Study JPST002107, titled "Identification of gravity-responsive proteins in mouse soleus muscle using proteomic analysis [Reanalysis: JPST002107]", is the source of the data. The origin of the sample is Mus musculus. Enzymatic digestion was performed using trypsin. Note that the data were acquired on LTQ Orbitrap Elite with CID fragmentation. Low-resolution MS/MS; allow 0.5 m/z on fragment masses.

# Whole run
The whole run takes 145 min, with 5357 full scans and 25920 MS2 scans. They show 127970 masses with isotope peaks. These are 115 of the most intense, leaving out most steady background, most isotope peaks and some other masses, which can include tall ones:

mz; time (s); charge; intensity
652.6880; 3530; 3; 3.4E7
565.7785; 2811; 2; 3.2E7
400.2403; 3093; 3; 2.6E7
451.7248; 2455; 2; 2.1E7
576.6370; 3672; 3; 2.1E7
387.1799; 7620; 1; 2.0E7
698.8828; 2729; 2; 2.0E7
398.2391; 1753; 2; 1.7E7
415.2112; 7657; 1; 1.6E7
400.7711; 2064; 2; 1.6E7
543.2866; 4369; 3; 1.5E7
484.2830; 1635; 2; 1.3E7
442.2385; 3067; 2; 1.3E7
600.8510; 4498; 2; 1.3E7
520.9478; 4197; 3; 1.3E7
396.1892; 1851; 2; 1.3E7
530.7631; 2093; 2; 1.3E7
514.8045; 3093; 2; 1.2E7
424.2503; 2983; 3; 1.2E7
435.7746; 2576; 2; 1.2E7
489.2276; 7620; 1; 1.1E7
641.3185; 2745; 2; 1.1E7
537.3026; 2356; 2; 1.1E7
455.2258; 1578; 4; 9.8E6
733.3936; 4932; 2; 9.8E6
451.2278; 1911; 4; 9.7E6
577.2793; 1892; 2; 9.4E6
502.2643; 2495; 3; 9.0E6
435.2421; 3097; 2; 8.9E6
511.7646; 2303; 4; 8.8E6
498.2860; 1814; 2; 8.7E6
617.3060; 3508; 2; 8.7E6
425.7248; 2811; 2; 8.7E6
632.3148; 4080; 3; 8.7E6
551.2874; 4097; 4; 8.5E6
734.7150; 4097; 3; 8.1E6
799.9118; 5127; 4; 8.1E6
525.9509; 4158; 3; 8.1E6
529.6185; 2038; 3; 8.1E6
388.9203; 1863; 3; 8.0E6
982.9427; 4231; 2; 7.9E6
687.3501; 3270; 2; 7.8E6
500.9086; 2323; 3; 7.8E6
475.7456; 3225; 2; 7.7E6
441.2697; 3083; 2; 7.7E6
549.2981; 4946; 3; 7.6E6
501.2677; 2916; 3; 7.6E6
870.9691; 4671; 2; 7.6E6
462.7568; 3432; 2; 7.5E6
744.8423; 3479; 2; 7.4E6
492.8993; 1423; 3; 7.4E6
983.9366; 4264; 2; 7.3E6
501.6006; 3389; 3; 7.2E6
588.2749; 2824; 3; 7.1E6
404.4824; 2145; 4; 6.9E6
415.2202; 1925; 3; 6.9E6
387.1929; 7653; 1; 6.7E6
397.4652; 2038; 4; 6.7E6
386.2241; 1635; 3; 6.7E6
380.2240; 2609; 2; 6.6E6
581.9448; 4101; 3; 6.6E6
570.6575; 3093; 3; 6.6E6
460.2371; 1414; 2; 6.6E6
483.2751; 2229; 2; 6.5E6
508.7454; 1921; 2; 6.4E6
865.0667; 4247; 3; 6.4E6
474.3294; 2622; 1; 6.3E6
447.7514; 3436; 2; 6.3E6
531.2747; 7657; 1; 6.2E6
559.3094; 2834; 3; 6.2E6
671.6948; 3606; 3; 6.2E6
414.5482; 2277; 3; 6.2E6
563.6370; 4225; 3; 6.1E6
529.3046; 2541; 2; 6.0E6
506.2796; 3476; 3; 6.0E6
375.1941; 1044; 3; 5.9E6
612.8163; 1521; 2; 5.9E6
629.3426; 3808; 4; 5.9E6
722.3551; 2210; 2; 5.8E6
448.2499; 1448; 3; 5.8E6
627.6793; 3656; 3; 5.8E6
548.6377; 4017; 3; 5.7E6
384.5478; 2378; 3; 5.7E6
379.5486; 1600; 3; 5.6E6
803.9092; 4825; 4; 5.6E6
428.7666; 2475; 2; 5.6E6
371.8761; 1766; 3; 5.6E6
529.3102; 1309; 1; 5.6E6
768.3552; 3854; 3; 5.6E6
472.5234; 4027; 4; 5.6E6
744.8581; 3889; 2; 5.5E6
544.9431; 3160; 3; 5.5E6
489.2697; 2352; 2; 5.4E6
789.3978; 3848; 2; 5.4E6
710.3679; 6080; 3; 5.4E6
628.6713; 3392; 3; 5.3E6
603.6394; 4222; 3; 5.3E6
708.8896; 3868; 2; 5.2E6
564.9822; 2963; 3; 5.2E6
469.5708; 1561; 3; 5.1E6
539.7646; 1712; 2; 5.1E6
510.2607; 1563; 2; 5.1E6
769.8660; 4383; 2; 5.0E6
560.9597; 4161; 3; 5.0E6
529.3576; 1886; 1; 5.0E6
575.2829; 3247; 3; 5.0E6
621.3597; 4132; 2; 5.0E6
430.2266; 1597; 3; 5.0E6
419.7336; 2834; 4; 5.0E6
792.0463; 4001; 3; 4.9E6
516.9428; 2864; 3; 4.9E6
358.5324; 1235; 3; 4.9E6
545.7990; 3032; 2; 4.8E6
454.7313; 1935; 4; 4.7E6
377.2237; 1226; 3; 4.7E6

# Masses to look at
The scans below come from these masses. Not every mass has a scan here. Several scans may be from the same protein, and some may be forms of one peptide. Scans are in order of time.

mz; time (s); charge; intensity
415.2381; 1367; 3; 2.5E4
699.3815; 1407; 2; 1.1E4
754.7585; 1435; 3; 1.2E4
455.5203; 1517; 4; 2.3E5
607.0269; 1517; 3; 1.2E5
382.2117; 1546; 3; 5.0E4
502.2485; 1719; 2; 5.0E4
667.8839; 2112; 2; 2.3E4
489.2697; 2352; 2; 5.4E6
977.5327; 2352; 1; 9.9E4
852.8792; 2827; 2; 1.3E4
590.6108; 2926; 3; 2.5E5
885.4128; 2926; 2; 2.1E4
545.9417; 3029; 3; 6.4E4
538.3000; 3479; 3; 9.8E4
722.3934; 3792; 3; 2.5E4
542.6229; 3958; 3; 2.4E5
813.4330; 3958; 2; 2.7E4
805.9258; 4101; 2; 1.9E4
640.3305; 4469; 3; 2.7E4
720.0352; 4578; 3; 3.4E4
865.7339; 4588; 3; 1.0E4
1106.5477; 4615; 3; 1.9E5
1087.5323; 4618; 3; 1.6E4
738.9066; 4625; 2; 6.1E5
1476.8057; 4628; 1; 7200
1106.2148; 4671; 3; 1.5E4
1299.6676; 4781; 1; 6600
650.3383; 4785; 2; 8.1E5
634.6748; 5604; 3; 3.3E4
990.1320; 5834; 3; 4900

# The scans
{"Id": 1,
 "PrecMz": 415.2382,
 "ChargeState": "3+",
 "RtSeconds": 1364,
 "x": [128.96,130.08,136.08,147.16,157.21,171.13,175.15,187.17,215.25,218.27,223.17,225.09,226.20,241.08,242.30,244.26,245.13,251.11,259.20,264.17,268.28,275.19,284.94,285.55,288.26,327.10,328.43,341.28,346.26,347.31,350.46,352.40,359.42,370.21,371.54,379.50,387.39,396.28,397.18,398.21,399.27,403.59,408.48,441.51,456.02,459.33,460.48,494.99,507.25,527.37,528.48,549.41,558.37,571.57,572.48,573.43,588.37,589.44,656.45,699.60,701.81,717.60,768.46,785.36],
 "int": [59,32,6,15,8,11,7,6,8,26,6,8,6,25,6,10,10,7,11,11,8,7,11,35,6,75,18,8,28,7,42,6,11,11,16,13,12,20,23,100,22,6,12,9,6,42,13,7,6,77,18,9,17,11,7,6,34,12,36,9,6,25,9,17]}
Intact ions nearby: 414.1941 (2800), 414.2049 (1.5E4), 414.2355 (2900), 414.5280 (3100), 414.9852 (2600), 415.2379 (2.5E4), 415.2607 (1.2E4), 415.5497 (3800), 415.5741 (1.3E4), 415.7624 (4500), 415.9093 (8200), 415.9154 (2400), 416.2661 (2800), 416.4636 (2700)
Peptide call: RQLEEEIKAK
Estimated confidence: 99%
Peak identities: 147.16 = y1 +K; 218.27 = y2 +A; 346.26 = y3 +K; 459.33 = y4 +I; 588.37 = y5 +E; 717.60 = y6 +E; 359.42 = y6(2+); 398.21 = b3 +RQL; 527.37 = b4 +E; 264.17 = b4(2+); 656.45 = b5 +E; 785.36 = b6 +E; 549.41 = b9(2+) +IKA; 268.28 = b2-NH3; 370.21 = a3; 128.96 = a1 or y1-H2O; 399.27 = b3 isotope; 460.48 = y4 isotope; 528.48 = b4 isotope; 589.44 = y5 isotope

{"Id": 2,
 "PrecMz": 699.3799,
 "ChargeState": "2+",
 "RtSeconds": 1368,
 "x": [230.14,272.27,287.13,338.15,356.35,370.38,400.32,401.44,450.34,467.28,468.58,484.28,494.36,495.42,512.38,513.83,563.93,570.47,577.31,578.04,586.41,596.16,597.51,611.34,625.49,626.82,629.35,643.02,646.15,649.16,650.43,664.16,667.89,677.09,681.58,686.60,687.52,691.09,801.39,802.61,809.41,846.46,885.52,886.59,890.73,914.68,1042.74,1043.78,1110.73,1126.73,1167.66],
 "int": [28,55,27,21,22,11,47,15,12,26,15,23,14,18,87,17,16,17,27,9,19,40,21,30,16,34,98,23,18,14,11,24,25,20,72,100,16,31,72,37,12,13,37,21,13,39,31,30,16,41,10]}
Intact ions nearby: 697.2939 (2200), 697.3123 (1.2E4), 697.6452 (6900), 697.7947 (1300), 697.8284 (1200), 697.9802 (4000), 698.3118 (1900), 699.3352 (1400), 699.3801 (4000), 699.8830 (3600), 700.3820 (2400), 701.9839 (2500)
Peptide call: INQQLDTK[Carbamidomethyl]QPR
Estimated confidence: 40%
Could also be: INQQLD[Carbamidomethyl]TKQPR, 35%; something unlisted, 25%
Too few site-determining ions to place the modification firmly.
Peak identities (first sequence): 272.27 = y2 +PR; 400.32 = y3 +Q; 686.60 = y5 +TK[Carbamidomethyl]; 801.39 = y6 +D; 914.68 = y7 +L; 1042.74 = y8 +Q; 643.02 = y10(2+) +NQ; 356.35 = b3 +INQ; 484.28 = b4 +Q; 597.51 = b5 +L; 1126.73 = b9; 563.93 = b9(2+); 338.15 = b3-H2O; 467.28 = b4-NH3; 401.44 = y3 isotope; 687.52 = y5 isotope

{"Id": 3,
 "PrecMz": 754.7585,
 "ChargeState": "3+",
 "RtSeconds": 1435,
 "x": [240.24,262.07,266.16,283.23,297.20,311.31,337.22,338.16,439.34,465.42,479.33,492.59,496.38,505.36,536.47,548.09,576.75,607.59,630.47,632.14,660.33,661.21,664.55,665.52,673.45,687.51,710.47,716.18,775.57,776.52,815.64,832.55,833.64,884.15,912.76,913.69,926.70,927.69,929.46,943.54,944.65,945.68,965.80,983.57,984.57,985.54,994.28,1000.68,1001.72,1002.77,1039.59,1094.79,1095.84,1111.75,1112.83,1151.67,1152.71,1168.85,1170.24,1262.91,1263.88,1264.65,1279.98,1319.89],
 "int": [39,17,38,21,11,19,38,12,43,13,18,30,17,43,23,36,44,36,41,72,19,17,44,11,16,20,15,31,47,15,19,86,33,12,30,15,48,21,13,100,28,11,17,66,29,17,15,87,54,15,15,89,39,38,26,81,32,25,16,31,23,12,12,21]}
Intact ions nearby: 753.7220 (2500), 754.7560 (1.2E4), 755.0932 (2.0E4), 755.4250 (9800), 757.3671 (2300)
Peptide call: KPAAAPAPAPAPAPAPAK[Carbamidomethyl]PKEEK
Estimated confidence: 40%
Could also be: K[Carbamidomethyl]PAAAPAPAPAPAPAPAKPKEEK, 15%; KPAAAPAPAPAPAPAPAKPK[Carbamidomethyl]EEK, 10%; something unlisted, 35%
Too few site-determining ions to place the modification firmly.
Peak identities (first sequence): 630.47 = y5; 815.64 = y6 +K[Carbamidomethyl]; 492.59 = y8(2+) +PA; 1151.67 = y10 +PA; 1319.89 = y12 +PA; 660.33 = y12(2+); 912.76 = y18(2+); 297.20 = b3 +KPA; 439.34 = b5 +AA; 536.47 = b6 +P; 607.59 = b7 +A; 775.57 = b9 +PA; 943.54 = b11 +PA; 1111.75 = b13 +PA; 929.46 = b20(2+); 994.28 = b21(2+) +E; 576.75 = y17(3+) or y10(2+); 983.57 = y8 or y20(2+); 776.52 = b9 isotope; 944.65 = b11 isotope; 1112.83 = b13 isotope; 1152.71 = y10 isotope

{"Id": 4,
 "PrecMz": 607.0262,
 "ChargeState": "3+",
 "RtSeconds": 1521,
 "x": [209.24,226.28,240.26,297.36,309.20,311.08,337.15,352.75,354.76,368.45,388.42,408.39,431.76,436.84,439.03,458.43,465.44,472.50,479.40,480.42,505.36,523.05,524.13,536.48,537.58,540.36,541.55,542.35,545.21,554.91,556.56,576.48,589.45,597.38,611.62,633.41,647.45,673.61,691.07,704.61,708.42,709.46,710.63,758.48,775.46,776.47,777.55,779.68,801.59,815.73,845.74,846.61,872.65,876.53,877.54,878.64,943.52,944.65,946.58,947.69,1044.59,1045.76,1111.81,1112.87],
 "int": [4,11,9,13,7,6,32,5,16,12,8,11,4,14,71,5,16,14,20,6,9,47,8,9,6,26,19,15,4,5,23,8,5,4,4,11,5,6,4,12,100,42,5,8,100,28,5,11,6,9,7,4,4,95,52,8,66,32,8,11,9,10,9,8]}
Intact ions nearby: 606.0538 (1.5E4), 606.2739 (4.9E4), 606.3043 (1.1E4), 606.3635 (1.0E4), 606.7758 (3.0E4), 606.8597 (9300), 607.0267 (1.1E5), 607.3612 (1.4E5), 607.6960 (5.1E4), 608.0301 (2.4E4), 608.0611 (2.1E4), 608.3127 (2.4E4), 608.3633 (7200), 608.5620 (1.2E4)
Peptide call: KPAAAPAPAPAPAPAPAKPK
Estimated confidence: 99%
Peak identities: 540.36 = y5; 708.42 = y7 +PA; 354.76 = y7(2+); 876.53 = y9 +PA; 947.69 = y10 +A; 1044.59 = y11 +P; 523.05 = y11(2+); 691.07 = y15(2+); 297.36 = b3 +KPA; 368.45 = b4 +A; 536.48 = b6 +AP; 704.61 = b8 +AP; 352.75 = b8(2+); 775.46 = b9 +A; 388.42 = b9(2+); 872.65 = b10 +P; 436.84 = b10(2+); 943.52 = b11 +A; 472.50 = b11(2+); 1111.81 = b13 +PA; 556.56 = b13(2+); 209.24 = b2-NH3; 589.45 = b7-H2O; 758.48 = b9-NH3; 226.28 = b2 or y2-H2O; 439.03 = y9(2+) or b5; 779.68 = y8 or b18-H2O(2+); 709.46 = y7 isotope; 776.47 = b9 isotope; 877.54 = y9 isotope; 944.65 = b11 isotope; 1112.87 = b13 isotope

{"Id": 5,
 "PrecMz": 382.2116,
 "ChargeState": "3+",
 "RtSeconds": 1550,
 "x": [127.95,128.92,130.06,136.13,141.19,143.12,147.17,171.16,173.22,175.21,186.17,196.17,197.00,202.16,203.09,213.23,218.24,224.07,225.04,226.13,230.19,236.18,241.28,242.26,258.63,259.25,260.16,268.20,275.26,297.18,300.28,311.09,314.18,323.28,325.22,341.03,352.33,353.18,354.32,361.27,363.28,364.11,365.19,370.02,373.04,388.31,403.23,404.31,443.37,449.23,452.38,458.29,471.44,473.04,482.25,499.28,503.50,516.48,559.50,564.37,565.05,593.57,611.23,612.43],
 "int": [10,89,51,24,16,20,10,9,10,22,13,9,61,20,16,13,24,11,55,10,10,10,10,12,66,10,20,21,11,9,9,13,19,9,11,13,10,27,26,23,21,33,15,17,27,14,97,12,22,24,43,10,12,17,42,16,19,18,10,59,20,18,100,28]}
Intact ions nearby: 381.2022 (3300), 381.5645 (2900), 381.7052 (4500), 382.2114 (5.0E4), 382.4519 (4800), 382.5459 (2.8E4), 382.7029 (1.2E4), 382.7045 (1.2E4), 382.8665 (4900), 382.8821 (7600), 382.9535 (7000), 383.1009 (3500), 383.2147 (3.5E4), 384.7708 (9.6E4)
Peptide call: QLEEEIK[Carbamidomethyl]AK
Estimated confidence: 70%
Could also be: something unlisted, 30%
Peak identities: 147.17 = y1 +K; 218.24 = y2 +A; 403.23 = y3 +K[Carbamidomethyl]; 516.48 = y4 +I; 258.63 = y4(2+); 323.28 = y5(2+) +E; 452.38 = y7(2+) +EE; 353.18 = b3-H2O; 404.31 = y3 isotope

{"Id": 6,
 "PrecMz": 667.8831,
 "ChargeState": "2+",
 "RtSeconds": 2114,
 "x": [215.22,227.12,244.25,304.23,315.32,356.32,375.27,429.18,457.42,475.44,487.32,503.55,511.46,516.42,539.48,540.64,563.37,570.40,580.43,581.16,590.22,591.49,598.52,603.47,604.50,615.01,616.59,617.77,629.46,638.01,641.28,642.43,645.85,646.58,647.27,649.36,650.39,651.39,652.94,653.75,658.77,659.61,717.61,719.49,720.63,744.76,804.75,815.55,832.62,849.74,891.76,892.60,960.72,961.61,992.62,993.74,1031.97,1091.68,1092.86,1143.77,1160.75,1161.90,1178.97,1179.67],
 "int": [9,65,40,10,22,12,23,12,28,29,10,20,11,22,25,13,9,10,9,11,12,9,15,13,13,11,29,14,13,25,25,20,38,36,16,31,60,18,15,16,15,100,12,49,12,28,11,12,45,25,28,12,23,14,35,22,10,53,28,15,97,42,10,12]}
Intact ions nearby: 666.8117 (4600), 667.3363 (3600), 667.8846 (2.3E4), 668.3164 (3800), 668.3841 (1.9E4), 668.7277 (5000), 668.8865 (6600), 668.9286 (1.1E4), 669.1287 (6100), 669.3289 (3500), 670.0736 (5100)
Peptide call: SRVTFQLKAER
Estimated confidence: 99%
Peak identities: 304.23 = y2 +ER; 375.27 = y3 +A; 503.55 = y4 +K; 616.59 = y5 +L; 992.62 = y8 +TFQ; 1091.68 = y9 +V; 244.25 = b2 +SR; 591.49 = b5 +VTF; 719.49 = b6 +Q; 832.62 = b7 +L; 960.72 = b8 +K; 1160.75 = b10 +AE; 815.55 = b7-NH3; 1143.77 = b10-NH3; 315.32 = a3; 617.77 = y5 isotope; 720.63 = b6 isotope; 961.61 = b8 isotope; 993.74 = y8 isotope; 1092.86 = y9 isotope; 1161.90 = b10 isotope

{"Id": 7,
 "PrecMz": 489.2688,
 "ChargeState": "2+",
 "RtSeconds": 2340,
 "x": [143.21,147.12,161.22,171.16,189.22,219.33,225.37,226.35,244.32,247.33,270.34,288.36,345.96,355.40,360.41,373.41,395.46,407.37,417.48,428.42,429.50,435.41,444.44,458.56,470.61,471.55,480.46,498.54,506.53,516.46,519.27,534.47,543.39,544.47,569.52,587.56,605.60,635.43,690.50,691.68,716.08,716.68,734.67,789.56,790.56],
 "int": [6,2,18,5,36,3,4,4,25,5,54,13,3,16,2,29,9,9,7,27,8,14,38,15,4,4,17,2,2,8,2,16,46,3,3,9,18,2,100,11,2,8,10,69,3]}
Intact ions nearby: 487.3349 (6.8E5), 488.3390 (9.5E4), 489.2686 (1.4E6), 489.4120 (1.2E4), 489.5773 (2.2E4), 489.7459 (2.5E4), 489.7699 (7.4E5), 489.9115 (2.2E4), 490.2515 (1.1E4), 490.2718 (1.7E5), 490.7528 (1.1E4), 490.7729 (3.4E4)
Peptide call: TSVFVAEPK
Estimated confidence: 99%
Peak identities: 244.32 = y2 +PK; 373.41 = y3 +E; 444.44 = y4 +A; 543.39 = y5 +V; 690.50 = y6 +F; 345.96 = y6(2+); 789.56 = y7 +V; 395.46 = y7(2+); 189.22 = b2 +TS; 288.36 = b3 +V; 435.41 = b4 +F; 534.47 = b5 +V; 605.60 = b6 +A; 734.67 = b7 +E; 226.35 = y2-H2O; 355.40 = y3-H2O; 171.16 = b2-H2O; 270.34 = b3-H2O; 417.48 = b4-H2O; 516.46 = b5-H2O; 587.56 = b6-H2O; 161.22 = a2; 407.37 = a4; 506.53 = a5; 480.46 = prec-H2O(2+); 544.47 = y5 isotope; 691.68 = y6 isotope; 790.56 = y7 isotope

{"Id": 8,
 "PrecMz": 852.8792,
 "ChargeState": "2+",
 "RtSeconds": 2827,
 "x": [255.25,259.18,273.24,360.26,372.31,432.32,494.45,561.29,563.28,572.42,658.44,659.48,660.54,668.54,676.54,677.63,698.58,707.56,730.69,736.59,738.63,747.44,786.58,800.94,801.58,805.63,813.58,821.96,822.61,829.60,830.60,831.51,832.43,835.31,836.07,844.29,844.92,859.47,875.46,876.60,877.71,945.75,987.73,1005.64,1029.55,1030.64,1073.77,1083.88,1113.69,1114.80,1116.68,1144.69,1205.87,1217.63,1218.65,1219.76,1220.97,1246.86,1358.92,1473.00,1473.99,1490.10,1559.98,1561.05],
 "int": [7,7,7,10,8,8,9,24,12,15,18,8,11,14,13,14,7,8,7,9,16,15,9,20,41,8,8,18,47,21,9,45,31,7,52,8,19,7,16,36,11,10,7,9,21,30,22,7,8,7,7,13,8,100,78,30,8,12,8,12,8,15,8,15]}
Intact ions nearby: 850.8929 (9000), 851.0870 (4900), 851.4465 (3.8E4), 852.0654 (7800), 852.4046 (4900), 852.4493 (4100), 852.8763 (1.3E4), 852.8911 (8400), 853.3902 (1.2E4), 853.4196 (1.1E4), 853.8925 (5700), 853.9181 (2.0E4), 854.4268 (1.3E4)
Peptide call: none found

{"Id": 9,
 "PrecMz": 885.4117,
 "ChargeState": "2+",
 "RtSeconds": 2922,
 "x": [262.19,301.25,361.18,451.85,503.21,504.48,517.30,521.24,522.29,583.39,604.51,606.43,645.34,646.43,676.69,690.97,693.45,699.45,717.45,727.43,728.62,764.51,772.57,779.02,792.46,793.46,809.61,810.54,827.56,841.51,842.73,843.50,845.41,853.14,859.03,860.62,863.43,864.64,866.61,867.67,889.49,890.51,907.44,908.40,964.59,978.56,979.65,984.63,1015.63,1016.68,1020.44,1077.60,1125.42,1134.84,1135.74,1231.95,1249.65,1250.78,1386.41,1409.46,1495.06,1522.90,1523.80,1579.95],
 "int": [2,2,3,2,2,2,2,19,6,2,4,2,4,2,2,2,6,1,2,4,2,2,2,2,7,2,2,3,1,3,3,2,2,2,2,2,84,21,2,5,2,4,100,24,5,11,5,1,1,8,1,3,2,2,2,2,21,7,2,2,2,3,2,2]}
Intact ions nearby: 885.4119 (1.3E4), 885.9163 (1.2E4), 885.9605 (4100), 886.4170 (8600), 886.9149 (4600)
Peptide call: GSSQREFN[Deamidated]GLGDC[Carbamidomethyl]LTK
Estimated confidence: 99%
Peak identities: 521.24 = y4; 693.45 = y6 +GD; 863.43 = y8 +GL; 978.56 = y9 +N[Deamidated]; 645.34 = b6; 792.46 = b7 +F; 907.44 = b8 +N[Deamidated]; 964.59 = b9 +G; 1077.60 = b10 +L; 1249.65 = b12 +GD; 1522.90 = b14 +C[Carbamidomethyl]L; 889.49 = b8-H2O; 890.51 = b8-NH3; 764.51 = a7; 522.29 = y4 isotope; 646.43 = b6 isotope; 793.46 = b7 isotope; 908.40 = b8 isotope; 979.65 = y9 isotope; 1250.78 = b12 isotope; 1523.80 = b14 isotope

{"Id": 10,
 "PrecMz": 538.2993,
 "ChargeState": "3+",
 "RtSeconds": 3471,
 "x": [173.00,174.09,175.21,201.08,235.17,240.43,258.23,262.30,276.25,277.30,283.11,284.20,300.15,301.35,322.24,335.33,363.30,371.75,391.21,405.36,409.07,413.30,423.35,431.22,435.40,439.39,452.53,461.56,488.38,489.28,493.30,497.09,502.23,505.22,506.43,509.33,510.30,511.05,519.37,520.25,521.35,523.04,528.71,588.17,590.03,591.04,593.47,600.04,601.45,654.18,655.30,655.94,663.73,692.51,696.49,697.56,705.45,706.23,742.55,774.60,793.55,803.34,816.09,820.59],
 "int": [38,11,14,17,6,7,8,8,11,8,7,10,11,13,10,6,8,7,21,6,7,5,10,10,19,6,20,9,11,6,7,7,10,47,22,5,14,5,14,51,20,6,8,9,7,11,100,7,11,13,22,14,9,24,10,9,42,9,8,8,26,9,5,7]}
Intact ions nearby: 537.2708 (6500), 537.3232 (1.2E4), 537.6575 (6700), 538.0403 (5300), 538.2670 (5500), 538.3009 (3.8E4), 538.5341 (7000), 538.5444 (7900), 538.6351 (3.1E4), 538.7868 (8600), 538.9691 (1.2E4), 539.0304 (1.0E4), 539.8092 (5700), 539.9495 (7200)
Peptide call: unassigned

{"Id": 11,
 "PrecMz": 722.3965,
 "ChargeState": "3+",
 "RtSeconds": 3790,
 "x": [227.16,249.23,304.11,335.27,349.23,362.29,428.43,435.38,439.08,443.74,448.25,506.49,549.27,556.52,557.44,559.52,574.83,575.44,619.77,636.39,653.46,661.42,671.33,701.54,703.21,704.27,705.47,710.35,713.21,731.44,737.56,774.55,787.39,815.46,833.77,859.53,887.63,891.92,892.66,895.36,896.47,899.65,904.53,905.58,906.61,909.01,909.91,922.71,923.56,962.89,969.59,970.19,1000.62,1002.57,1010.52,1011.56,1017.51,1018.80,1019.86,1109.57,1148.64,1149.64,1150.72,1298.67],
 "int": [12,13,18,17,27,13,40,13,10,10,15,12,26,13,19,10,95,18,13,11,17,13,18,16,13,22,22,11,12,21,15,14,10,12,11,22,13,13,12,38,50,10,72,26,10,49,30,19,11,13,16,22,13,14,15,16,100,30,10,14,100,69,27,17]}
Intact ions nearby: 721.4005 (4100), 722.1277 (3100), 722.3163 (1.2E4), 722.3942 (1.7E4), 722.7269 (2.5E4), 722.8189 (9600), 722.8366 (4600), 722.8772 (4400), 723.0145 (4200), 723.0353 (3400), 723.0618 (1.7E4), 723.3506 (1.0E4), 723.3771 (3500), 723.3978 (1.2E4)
Peptide call: YK[Carbamidomethyl]VLNASAIPEGQFIDSKK
Estimated confidence: 20%
Could also be: [Carbamidomethyl]-YKVLNASAIPEGQFIDSKK, 20%; something unlisted, 60%
Too few site-determining ions to place the modification firmly.
Peak identities (first sequence): 362.29 = y3 +SKK; 1148.64 = y10; 574.83 = y10(2+); 710.35 = y13(2+) +SAI; 859.53 = y16(2+) +LNA; 909.01 = y17(2+) +V; 349.23 = b2 +YK[Carbamidomethyl]; 448.25 = b3 +V; 904.53 = b8; 1017.51 = b9 +I; 1010.52 = b18(2+); 701.54 = y13-H2O(2+); 815.46 = b7-H2O; 737.56 = y6 or y14-NH3(2+); 905.58 = b8 isotope; 1149.64 = y10 isotope

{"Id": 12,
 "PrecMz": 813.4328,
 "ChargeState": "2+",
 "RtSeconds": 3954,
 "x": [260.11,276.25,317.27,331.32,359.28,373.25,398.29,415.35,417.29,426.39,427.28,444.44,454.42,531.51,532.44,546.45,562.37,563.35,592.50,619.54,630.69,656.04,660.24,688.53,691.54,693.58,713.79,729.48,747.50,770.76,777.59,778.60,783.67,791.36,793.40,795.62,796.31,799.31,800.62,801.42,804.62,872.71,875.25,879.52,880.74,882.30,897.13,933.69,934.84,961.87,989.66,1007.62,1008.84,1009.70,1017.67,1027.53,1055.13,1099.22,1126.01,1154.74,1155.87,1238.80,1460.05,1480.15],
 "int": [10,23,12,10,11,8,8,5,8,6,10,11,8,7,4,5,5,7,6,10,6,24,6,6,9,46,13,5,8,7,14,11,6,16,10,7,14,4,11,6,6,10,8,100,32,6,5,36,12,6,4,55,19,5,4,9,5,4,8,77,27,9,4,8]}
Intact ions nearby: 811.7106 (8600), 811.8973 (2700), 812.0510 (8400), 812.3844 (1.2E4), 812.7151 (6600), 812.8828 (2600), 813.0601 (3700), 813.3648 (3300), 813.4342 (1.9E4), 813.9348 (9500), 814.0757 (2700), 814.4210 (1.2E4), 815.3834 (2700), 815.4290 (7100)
Peptide call: LSDGVFKADTFQGLK
Estimated confidence: 99%
Peak identities: 260.11 = y2 +LK; 317.27 = y3 +G; 592.50 = y5 +FQ; 693.58 = y6 +T; 879.52 = y8 +AD; 1007.62 = y9 +K; 1154.74 = y10 +F; 656.04 = y12(2+) +GV; 713.79 = y13(2+) +D; 373.25 = b4; 619.54 = b6 +VF; 747.50 = b7 +K; 933.69 = b9 +AD; 427.28 = y4-H2O; 791.36 = y7-NH3; 989.66 = y9-H2O; 454.42 = b5-H2O; 729.48 = b7-H2O; 800.62 = b8-H2O; 1017.67 = b10-NH3; 444.44 = a5; 804.62 = prec-H2O(2+); 934.84 = b9 isotope; 1155.87 = y10 isotope

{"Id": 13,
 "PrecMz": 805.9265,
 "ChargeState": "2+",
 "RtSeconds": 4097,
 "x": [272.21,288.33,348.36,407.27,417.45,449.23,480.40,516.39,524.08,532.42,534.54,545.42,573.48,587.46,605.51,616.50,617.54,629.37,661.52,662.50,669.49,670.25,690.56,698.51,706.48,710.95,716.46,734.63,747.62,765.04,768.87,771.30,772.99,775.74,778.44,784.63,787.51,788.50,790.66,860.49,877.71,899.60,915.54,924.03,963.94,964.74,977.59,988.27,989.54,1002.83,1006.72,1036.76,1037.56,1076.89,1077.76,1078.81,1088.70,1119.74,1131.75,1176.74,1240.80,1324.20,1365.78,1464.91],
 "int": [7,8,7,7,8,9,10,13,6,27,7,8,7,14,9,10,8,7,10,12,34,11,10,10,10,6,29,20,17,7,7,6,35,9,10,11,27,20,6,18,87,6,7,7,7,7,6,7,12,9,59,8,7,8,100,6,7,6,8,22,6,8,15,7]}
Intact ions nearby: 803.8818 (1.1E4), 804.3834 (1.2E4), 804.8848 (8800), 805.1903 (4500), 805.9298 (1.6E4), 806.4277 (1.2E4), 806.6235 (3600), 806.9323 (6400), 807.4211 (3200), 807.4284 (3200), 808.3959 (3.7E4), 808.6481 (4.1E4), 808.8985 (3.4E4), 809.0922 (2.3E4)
Relative to scan 7, this peptide measures about 633.32 Da heavier. The peaks in common include scan 7's b3, b5, b6 and b7. Moved by the same mass, divided by the ion's charge: that scan's y2 to 877.71 (y7 here), y3 to 1006.72 (y8 here), y4 to 1077.76 (y9 here), y5 to 1176.74 (y10 here), y6(2+) to 662.50 (y11(2+) here).
Peptide call: TSVFVAEPK[Carbamyl]ESFVK
Estimated confidence: 90%
Peak identities: 480.40 = y4; 877.71 = y7 +PK[Carbamyl]E; 1006.72 = y8 +E; 1077.76 = y9 +A; 1176.74 = y10 +V; 662.50 = y11(2+) +F; 288.33 = b3 +TSV; 534.54 = b5 +FV; 605.51 = b6 +A; 734.63 = b7 +E; 1002.83 = b9 +PK[Carbamyl]; 1131.75 = b10 +E; 1365.78 = b12 +SF; 1464.91 = b13 +V; 417.45 = b4-H2O; 516.39 = b5-H2O; 587.46 = b6-H2O; 716.46 = b7-H2O; 407.27 = a4; 1078.81 = y9 isotope

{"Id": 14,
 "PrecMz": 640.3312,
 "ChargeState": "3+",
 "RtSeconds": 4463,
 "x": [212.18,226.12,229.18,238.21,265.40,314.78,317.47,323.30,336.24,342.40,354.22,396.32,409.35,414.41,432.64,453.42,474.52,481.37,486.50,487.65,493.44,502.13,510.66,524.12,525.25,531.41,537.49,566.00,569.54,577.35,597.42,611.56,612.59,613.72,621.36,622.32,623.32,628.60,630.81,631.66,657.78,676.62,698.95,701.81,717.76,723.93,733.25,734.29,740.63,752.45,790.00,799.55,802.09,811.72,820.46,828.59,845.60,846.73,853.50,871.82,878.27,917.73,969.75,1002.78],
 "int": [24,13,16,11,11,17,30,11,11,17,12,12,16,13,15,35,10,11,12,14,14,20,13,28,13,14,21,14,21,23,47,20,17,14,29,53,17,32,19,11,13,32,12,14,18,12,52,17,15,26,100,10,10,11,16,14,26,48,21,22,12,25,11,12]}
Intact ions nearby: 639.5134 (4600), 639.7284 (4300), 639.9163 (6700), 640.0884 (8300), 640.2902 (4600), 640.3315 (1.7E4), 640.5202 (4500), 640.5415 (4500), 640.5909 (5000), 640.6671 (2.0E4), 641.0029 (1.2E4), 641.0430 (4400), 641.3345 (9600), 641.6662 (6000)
Peptide call: [Carbamidomethyl]-VKNLTEEMAGLDETIAK
Estimated confidence: 20%
Could also be: VK[Carbamidomethyl]NLTEEMAGLDETIAK, 15%; VKNLTE[Carbamidomethyl]EMAGLDETIAK, 5%; something unlisted, 60%
Too few site-determining ions to place the modification firmly.
Peak identities (first sequence): 432.64 = y4; 676.62 = y6 +DE; 846.73 = y8 +GL; 917.73 = y9 +A; 871.82 = b7; 1002.78 = b8 +M; 502.13 = b8(2+); 537.49 = b9(2+) +A; 566.00 = b10(2+) +G; 622.32 = b11(2+) +L

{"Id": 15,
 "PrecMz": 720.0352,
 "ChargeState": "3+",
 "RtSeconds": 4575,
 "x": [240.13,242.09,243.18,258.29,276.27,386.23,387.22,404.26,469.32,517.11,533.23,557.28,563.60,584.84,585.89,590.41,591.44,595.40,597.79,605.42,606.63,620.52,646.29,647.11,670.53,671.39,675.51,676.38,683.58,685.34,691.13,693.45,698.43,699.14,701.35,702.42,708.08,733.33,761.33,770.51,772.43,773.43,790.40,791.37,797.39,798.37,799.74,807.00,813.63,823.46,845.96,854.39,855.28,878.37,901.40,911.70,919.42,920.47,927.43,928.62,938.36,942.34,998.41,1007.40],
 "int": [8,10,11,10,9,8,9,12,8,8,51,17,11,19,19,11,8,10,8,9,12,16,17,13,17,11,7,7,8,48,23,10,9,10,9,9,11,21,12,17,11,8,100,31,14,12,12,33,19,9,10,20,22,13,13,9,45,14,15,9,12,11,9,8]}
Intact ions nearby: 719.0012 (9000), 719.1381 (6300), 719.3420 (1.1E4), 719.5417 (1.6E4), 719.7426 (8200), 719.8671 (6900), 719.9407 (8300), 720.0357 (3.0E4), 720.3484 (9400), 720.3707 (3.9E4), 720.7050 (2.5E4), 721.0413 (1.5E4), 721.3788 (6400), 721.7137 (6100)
Peptide call: [Carbamidomethyl]-IKLEQQVDDLEGSLEQEK
Estimated confidence: 30%
Could also be: IK[Carbamidomethyl]LEQQVDDLEGSLEQEK, 20%; IKLE[Carbamidomethyl]QQVDDLEGSLEQEK, 20%; something unlisted, 30%
Too few site-determining ions to place the modification firmly.
Peak identities (first sequence): 276.27 = y2 +EK; 404.26 = y3 +Q; 533.23 = y4 +E; 646.29 = y5 +L; 733.33 = y6 +S; 790.40 = y7 +G; 919.42 = y8 +E; 797.39 = b6; 620.52 = b10(2+); 685.34 = b11(2+) +E; 813.63 = b14(2+) +GSL; 386.23 = y3-H2O; 901.40 = y8-H2O; 791.37 = y7 isotope; 920.47 = y8 isotope

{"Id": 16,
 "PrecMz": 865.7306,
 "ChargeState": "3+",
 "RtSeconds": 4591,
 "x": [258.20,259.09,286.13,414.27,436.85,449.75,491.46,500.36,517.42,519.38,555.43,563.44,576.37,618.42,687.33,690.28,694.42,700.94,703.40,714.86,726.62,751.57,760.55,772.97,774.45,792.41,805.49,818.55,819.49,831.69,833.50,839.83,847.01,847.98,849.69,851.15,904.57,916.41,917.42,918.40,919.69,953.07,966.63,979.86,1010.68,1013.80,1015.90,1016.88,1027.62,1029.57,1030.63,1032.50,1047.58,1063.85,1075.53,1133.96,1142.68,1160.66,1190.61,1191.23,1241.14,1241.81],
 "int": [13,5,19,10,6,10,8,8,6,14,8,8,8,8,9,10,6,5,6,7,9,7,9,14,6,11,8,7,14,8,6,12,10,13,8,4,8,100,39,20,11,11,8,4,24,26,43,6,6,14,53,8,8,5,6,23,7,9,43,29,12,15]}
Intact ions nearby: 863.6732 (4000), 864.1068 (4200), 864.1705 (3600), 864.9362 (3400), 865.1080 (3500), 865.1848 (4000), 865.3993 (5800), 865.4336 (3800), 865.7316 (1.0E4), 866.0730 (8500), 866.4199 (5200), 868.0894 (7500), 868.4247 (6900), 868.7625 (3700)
Peptide call: ITDDMDQVELKEFNPNEQSWR via the M+1 peak
Estimated confidence: 75%
Could also be: ITDDMDQVELKEFN[Deamidated]PNEQSWR, 5%; something unlisted, 20%
A deamidated peptide is hard to tell from a heavier isotope of the unmodified one.
Peak identities (first sequence): 916.41 = y7; 1030.63 = y8 +N; 1075.53 = y17(2+); 1190.61 = y19(2+) +DD; 1241.14 = y20(2+) +T; 1047.58 = b9; 1160.66 = b10 +L; 839.83 = b14(2+); 687.33 = y5-H2O; 1029.57 = b9-H2O; 1142.68 = b10-H2O; 576.37 = y4 or b5; 819.49 = y6 or b7; 917.42 = y7 isotope

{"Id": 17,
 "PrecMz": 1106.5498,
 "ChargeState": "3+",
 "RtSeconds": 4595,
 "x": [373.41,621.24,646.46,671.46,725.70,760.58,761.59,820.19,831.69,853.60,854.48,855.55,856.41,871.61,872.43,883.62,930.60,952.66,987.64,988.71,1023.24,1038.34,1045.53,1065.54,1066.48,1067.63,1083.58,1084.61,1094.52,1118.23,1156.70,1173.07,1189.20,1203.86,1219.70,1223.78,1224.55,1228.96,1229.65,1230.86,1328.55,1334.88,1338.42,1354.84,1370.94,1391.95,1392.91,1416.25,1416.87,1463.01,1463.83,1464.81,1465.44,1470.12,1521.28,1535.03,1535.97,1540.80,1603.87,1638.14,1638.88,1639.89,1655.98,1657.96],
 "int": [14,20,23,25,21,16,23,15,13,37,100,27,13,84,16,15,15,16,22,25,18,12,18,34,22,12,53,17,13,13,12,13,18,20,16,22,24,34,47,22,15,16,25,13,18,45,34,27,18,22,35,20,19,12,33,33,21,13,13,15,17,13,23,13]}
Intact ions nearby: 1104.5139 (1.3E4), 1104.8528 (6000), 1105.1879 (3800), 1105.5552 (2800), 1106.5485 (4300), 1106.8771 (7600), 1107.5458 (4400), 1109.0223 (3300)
Peptide call: QREEQAEPDGTEVADKAAYLQNLNSADLLK via the M+1 peak
Estimated confidence: 60%
Could also be: QREEQAEPDGTEVADKAAYLQN[Deamidated]LNSADLLK, 10%; QREEQAEPDGTEVADKAAYLQ[Deamidated]NLNSADLLK, 5%; QREEQAEPDGTEVADKAAYLQNLN[Deamidated]SADLLK, 5%; something unlisted, 20%
Peak identities (first sequence): 373.41 = y3 +LLK; 646.46 = y6 +SAD; 760.58 = y7 +N; 987.64 = y9 +NL; 1228.96 = y11 +LQ; 1391.95 = y12 +Y; 1463.01 = y13 +A; 831.69 = y15(2+) +KA; 671.46 = b5; 871.61 = b7 +AE; 1083.58 = b9 +PD; 1540.80 = b14; 1655.98 = b15 +D; 854.48 = b7-NH3; 1065.54 = b9-H2O; 1156.70 = b21-H2O(2+); 1463.83 = b27-H2O(2+); 1223.78 = y23(2+) or b11-H2O; 1370.94 = b25-H2O(2+) or b12; 855.55 = b7-NH3 isotope; 872.43 = b7 isotope; 1066.48 = b9-H2O isotope; 1084.61 = b9 isotope; 1392.91 = y12 isotope

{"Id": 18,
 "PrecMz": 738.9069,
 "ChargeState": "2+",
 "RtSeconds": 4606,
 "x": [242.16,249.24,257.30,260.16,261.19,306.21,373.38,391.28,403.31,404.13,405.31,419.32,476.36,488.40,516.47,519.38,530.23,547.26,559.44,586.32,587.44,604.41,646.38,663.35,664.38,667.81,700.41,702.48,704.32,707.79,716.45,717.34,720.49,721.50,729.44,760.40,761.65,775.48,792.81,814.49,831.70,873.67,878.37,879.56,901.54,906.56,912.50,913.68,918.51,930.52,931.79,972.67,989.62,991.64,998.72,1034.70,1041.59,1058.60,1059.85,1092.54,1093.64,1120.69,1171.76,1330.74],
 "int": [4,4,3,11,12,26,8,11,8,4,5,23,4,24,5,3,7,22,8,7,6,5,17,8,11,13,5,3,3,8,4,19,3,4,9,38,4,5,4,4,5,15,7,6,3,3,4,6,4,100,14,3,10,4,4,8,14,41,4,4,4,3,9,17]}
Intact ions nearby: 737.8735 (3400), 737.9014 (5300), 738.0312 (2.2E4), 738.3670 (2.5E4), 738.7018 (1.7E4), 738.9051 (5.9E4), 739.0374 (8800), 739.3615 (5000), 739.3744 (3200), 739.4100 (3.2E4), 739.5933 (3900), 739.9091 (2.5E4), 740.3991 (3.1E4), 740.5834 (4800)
Peptide call: AAYLQGLNSADLLK
Estimated confidence: 99%
Peak identities: 260.16 = y2 +LK; 373.38 = y3 +L; 488.40 = y4 +D; 559.44 = y5 +A; 646.38 = y6 +S; 760.40 = y7 +N; 873.67 = y8 +L; 930.52 = y9 +G; 1058.60 = y10 +Q; 1171.76 = y11 +L; 667.81 = y12(2+) +Y; 306.21 = b3 +AAY; 419.32 = b4 +L; 547.26 = b5 +Q; 604.41 = b6 +G; 717.34 = b7 +L; 918.51 = b9 +NS; 989.62 = b10 +A; 1330.74 = b13 +DLL; 242.16 = y2-H2O; 912.50 = y9-H2O; 1041.59 = y10-NH3; 530.23 = b5-NH3; 586.32 = b6-H2O; 700.41 = b7-NH3; 814.49 = b8-NH3; 901.54 = b9-NH3; 972.67 = b10-NH3; 391.28 = a4; 519.38 = a5

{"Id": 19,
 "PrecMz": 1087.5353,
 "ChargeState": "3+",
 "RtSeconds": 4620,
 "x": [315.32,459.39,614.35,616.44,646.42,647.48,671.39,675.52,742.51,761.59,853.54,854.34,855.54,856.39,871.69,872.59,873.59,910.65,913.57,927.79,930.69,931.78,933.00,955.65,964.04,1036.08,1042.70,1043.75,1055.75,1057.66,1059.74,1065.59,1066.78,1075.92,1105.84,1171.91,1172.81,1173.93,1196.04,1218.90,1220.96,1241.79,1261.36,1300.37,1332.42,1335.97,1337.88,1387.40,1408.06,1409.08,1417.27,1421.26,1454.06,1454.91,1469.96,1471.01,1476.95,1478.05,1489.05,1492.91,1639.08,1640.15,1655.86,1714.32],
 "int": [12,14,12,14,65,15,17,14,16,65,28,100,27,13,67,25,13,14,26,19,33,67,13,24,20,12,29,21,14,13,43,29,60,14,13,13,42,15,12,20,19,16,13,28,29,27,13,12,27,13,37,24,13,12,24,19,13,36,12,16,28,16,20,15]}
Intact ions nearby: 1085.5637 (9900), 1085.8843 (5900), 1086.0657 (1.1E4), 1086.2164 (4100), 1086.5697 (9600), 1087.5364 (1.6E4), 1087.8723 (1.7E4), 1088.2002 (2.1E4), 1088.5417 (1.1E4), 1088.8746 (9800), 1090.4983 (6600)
Peptide call: QREEQAEPDGTEVADKAAYLQGLN[Deamidated]SADLLK
Estimated confidence: 90%
Could also be: QREEQAEPDGTEVADKAAYLQ[Deamidated]GLNSADLLK, 5%
Too few site-determining ions to place the modification firmly.
Peak identities (first sequence): 646.42 = y6; 761.59 = y7 +N[Deamidated]; 931.78 = y9 +GL; 1059.74 = y10 +Q; 1172.81 = y11 +L; 1335.97 = y12 +Y; 1478.05 = y14 +AA; 1196.04 = y23(2+); 1489.05 = y28(2+); 671.39 = b5; 742.51 = b6 +A; 871.69 = b7 +E; 1241.79 = b11; 1469.96 = b13 +EV; 1655.86 = b15 +AD; 1387.40 = b26(2+); 1042.70 = y10-NH3; 853.54 = b7-H2O; 1066.78 = b9-NH3; 1055.75 = a9; 647.48 = y6 isotope; 872.59 = b7 isotope; 1043.75 = y10-NH3 isotope; 1173.93 = y11 isotope; 1471.01 = b13 isotope

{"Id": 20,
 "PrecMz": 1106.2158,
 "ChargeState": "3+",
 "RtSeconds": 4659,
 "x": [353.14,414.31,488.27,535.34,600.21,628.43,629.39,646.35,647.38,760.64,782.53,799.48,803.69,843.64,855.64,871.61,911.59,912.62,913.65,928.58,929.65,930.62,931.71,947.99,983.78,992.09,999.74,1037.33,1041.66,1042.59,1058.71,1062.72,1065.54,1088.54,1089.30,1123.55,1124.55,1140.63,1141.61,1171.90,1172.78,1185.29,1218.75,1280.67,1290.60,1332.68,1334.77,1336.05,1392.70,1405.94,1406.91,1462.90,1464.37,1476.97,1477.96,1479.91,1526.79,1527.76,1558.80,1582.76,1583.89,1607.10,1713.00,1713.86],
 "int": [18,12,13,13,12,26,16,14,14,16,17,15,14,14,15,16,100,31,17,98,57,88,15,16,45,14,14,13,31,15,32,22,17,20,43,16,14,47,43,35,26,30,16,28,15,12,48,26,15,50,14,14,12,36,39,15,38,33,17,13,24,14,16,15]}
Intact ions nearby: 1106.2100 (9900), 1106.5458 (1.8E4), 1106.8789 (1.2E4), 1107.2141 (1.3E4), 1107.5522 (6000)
Against scan 18, this peptide measures about 1839.83 Da heavier. The peaks in common include that scan's y7, y9, y10 and y11.
Peptide call: [Carbamidomethyl]-QREEQAEPDGTEVADKAAYLQGLNSADLLK
Estimated confidence: 65%
Could also be: something unlisted, 35%
Peak identities: 760.64 = y7; 930.62 = y9 +GL; 1058.71 = y10 +Q; 1171.90 = y11 +L; 1334.77 = y12 +Y; 1405.94 = y13 +A; 1476.97 = y14 +A; 1089.30 = y21(2+); 799.48 = b6; 928.58 = b7 +E; 1140.63 = b9 +PD; 1526.79 = b13; 1713.00 = b15 +AD; 992.09 = b18(2+) +KAA; 628.43 = y6-H2O; 855.64 = y8-H2O; 1041.66 = y10-NH3; 782.53 = b6-NH3; 1123.55 = b9-NH3; 1280.67 = b11-H2O; 1185.29 = b21-H2O(2+); 929.65 = b7 isotope; 931.71 = y9 isotope; 1042.59 = y10-NH3 isotope; 1124.55 = b9-NH3 isotope; 1172.78 = y11 isotope; 1406.91 = y13 isotope; 1477.96 = y14 isotope; 1527.76 = b13 isotope; 1713.86 = b15 isotope

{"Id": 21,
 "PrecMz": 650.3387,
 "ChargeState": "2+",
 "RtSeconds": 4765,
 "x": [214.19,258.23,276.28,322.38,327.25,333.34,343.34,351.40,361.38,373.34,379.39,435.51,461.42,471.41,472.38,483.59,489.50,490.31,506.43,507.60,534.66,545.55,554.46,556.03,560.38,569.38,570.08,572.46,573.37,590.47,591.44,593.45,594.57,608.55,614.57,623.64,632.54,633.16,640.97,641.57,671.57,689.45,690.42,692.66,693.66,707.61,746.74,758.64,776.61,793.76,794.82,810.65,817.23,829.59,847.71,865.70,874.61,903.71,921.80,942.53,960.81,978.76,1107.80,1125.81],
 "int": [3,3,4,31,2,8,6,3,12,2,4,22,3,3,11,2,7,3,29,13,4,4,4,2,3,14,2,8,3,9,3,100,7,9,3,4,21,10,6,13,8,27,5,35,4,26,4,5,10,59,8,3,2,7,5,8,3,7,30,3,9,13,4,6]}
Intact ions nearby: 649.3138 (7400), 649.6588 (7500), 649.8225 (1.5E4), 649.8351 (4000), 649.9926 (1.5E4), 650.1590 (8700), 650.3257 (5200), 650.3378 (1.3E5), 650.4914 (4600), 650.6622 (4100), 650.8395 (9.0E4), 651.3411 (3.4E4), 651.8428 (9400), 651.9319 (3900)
Peptide call: GSSFQTVSALFR
Estimated confidence: 99%
Peak identities: 322.38 = y2 +FR; 435.51 = y3 +L; 506.43 = y4 +A; 593.45 = y5 +S; 692.66 = y6 +V; 793.76 = y7 +T; 921.80 = y8 +Q; 379.39 = b4; 608.55 = b6 +QT; 707.61 = b7 +V; 865.70 = b9 +SA; 978.76 = b10 +L; 1125.81 = b11 +F; 903.71 = y8-H2O; 361.38 = b4-H2O; 590.47 = b6-H2O; 776.61 = b8-H2O; 847.71 = b9-H2O; 960.81 = b10-H2O; 1107.80 = b11-H2O; 351.40 = a4; 641.57 = prec-H2O(2+); 594.57 = y5 isotope; 693.66 = y6 isotope; 794.82 = y7 isotope

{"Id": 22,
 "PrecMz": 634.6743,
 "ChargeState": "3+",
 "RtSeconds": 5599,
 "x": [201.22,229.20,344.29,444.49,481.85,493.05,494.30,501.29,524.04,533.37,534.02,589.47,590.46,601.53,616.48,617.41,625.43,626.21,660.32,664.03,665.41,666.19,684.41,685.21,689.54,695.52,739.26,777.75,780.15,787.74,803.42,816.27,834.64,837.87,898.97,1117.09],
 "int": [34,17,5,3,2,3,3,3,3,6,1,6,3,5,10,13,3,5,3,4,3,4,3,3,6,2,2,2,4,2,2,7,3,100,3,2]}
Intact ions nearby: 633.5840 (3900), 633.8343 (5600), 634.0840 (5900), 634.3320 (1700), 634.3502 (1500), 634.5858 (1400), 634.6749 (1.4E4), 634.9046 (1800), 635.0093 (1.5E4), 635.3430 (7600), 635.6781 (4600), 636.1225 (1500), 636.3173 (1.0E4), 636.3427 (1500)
Peptide call: DIDDLELTLAK[Carbamyl]VEKEK
Estimated confidence: 30%
Could also be: DIDDLELTLAKVEK[Carbamyl]EK, 5%; something unlisted, 65%
Too few site-determining ions to place the modification firmly.
Peak identities (first sequence): 533.37 = y4; 803.42 = y6 +K[Carbamyl]V; 494.30 = y8(2+) +LA; 601.53 = y10(2+) +LT; 666.19 = y11(2+) +E; 444.49 = y11(3+); 780.15 = y13(2+) +DL; 837.87 = y14(2+) +D; 229.20 = b2 +DI; 344.29 = b3 +D; 201.22 = a2

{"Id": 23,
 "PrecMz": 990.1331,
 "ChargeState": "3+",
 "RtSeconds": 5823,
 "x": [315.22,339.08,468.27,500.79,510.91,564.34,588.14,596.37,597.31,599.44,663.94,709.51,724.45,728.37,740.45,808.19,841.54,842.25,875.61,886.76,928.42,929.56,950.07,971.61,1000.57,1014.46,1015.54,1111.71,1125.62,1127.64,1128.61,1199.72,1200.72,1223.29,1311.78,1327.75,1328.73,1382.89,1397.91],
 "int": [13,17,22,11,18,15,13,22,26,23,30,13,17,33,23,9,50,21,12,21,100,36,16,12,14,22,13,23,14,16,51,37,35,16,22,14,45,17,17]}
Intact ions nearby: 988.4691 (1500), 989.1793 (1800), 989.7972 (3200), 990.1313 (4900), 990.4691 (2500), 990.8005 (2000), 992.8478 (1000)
Peptide call: [Carbamyl]-QIEQEKSELQAALEEAEASLEHEEGK
Estimated confidence: 35%
Could also be: something unlisted, 65%
Peak identities: 599.44 = y5; 728.37 = y6 +E; 841.54 = y7 +L; 928.42 = y8 +S; 1128.61 = y10 +EA; 1199.72 = y11 +A; 1328.73 = y12 +E; 724.45 = y20(3+); 1327.75 = b11; 315.22 = y3-H2O; 1311.78 = y12-NH3; 1111.71 = b9-NH3 or y10-NH3; 929.56 = y8 isotope; 1200.72 = y11 isotope

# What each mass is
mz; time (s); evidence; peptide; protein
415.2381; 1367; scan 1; RQLEEEIKAK; Myh1
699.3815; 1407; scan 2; INQQLDTK[Carbamidomethyl]QPR (only a guess); Myh2 (or a close relative), if the peptide is right
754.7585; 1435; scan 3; KPAAAPAPAPAPAPAPAK[Carbamidomethyl]PKEEK (only a guess); Myl1, if the peptide is right
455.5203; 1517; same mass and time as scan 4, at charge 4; KPAAAPAPAPAPAPAPAKPK; Myl1
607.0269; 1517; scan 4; KPAAAPAPAPAPAPAPAKPK; Myl1
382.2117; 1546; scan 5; QLEEEIK[Carbamidomethyl]AK (uncertain); Myh1, if the peptide is right
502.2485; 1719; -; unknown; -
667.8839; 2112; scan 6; SRVTFQLKAER; Myh2 (or a close relative)
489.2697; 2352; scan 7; TSVFVAEPK; Myh2 (or a close relative)
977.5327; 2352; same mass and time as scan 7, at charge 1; TSVFVAEPK; Myh2 (or a close relative)
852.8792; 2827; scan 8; unknown; -
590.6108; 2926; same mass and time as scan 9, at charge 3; GSSQREFN[Deamidated]GLGDC[Carbamidomethyl]LTK; Slc25a4
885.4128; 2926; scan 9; GSSQREFN[Deamidated]GLGDC[Carbamidomethyl]LTK; Slc25a4
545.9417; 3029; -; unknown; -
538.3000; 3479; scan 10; unknown; -
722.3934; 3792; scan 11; YK[Carbamidomethyl]VLNASAIPEGQFIDSKK (only a guess); Myh1 (or a close relative), if the peptide is right
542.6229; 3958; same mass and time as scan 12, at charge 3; LSDGVFKADTFQGLK; Prelp
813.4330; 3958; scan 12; LSDGVFKADTFQGLK; Prelp
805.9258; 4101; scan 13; TSVFVAEPK[Carbamyl]ESFVK; Myh2
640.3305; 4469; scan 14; [Carbamidomethyl]-VKNLTEEMAGLDETIAK (only a guess); Myh2 (or a close relative), if the peptide is right
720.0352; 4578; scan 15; [Carbamidomethyl]-IKLEQQVDDLEGSLEQEK (only a guess); Myh2 (or a close relative), if the peptide is right
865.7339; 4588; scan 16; ITDDMDQVELKEFNPNEQSWR via the M+1 peak (uncertain); Dnaja4, if the peptide is right
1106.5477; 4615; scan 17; QREEQAEPDGTEVADKAAYLQNLNSADLLK via the M+1 peak (modification uncertain); Myh1
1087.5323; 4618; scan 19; QREEQAEPDGTEVADKAAYLQGLN[Deamidated]SADLLK (site uncertain); Myh2
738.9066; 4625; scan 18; AAYLQGLNSADLLK; Myh2
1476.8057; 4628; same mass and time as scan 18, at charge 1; AAYLQGLNSADLLK; Myh2
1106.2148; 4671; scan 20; [Carbamidomethyl]-QREEQAEPDGTEVADKAAYLQGLNSADLLK (uncertain); Myh2, if the peptide is right
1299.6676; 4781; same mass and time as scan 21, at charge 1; GSSFQTVSALFR; Myh2 (or a close relative)
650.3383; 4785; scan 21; GSSFQTVSALFR; Myh2 (or a close relative)
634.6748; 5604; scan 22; DIDDLELTLAK[Carbamyl]VEKEK (only a guess); Myh2 (or a close relative), if the peptide is right
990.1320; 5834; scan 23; [Carbamyl]-QIEQEKSELQAALEEAEASLEHEEGK (only a guess); Myh1, if the peptide is right

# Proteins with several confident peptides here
- Scans 1 and 17: 2 peptides of Myosin-1 (Myh1, Q5SX40). These scans cover residues 371-400 and 1324-1333 of its 1942 residues. Scans 5, 11 and 23 may belong here too.
- Scans 6, 7, 13, 18, 19 and 21: 6 peptides of Myosin-2 (Myh2, G3UW82). These scans cover residues 36-49, 274-284, 371-400 and 648-659 of its 1942 residues. 3 of the peptides could also come from a close relative. Scans 2, 14, 15, 20 and 22 may belong here too.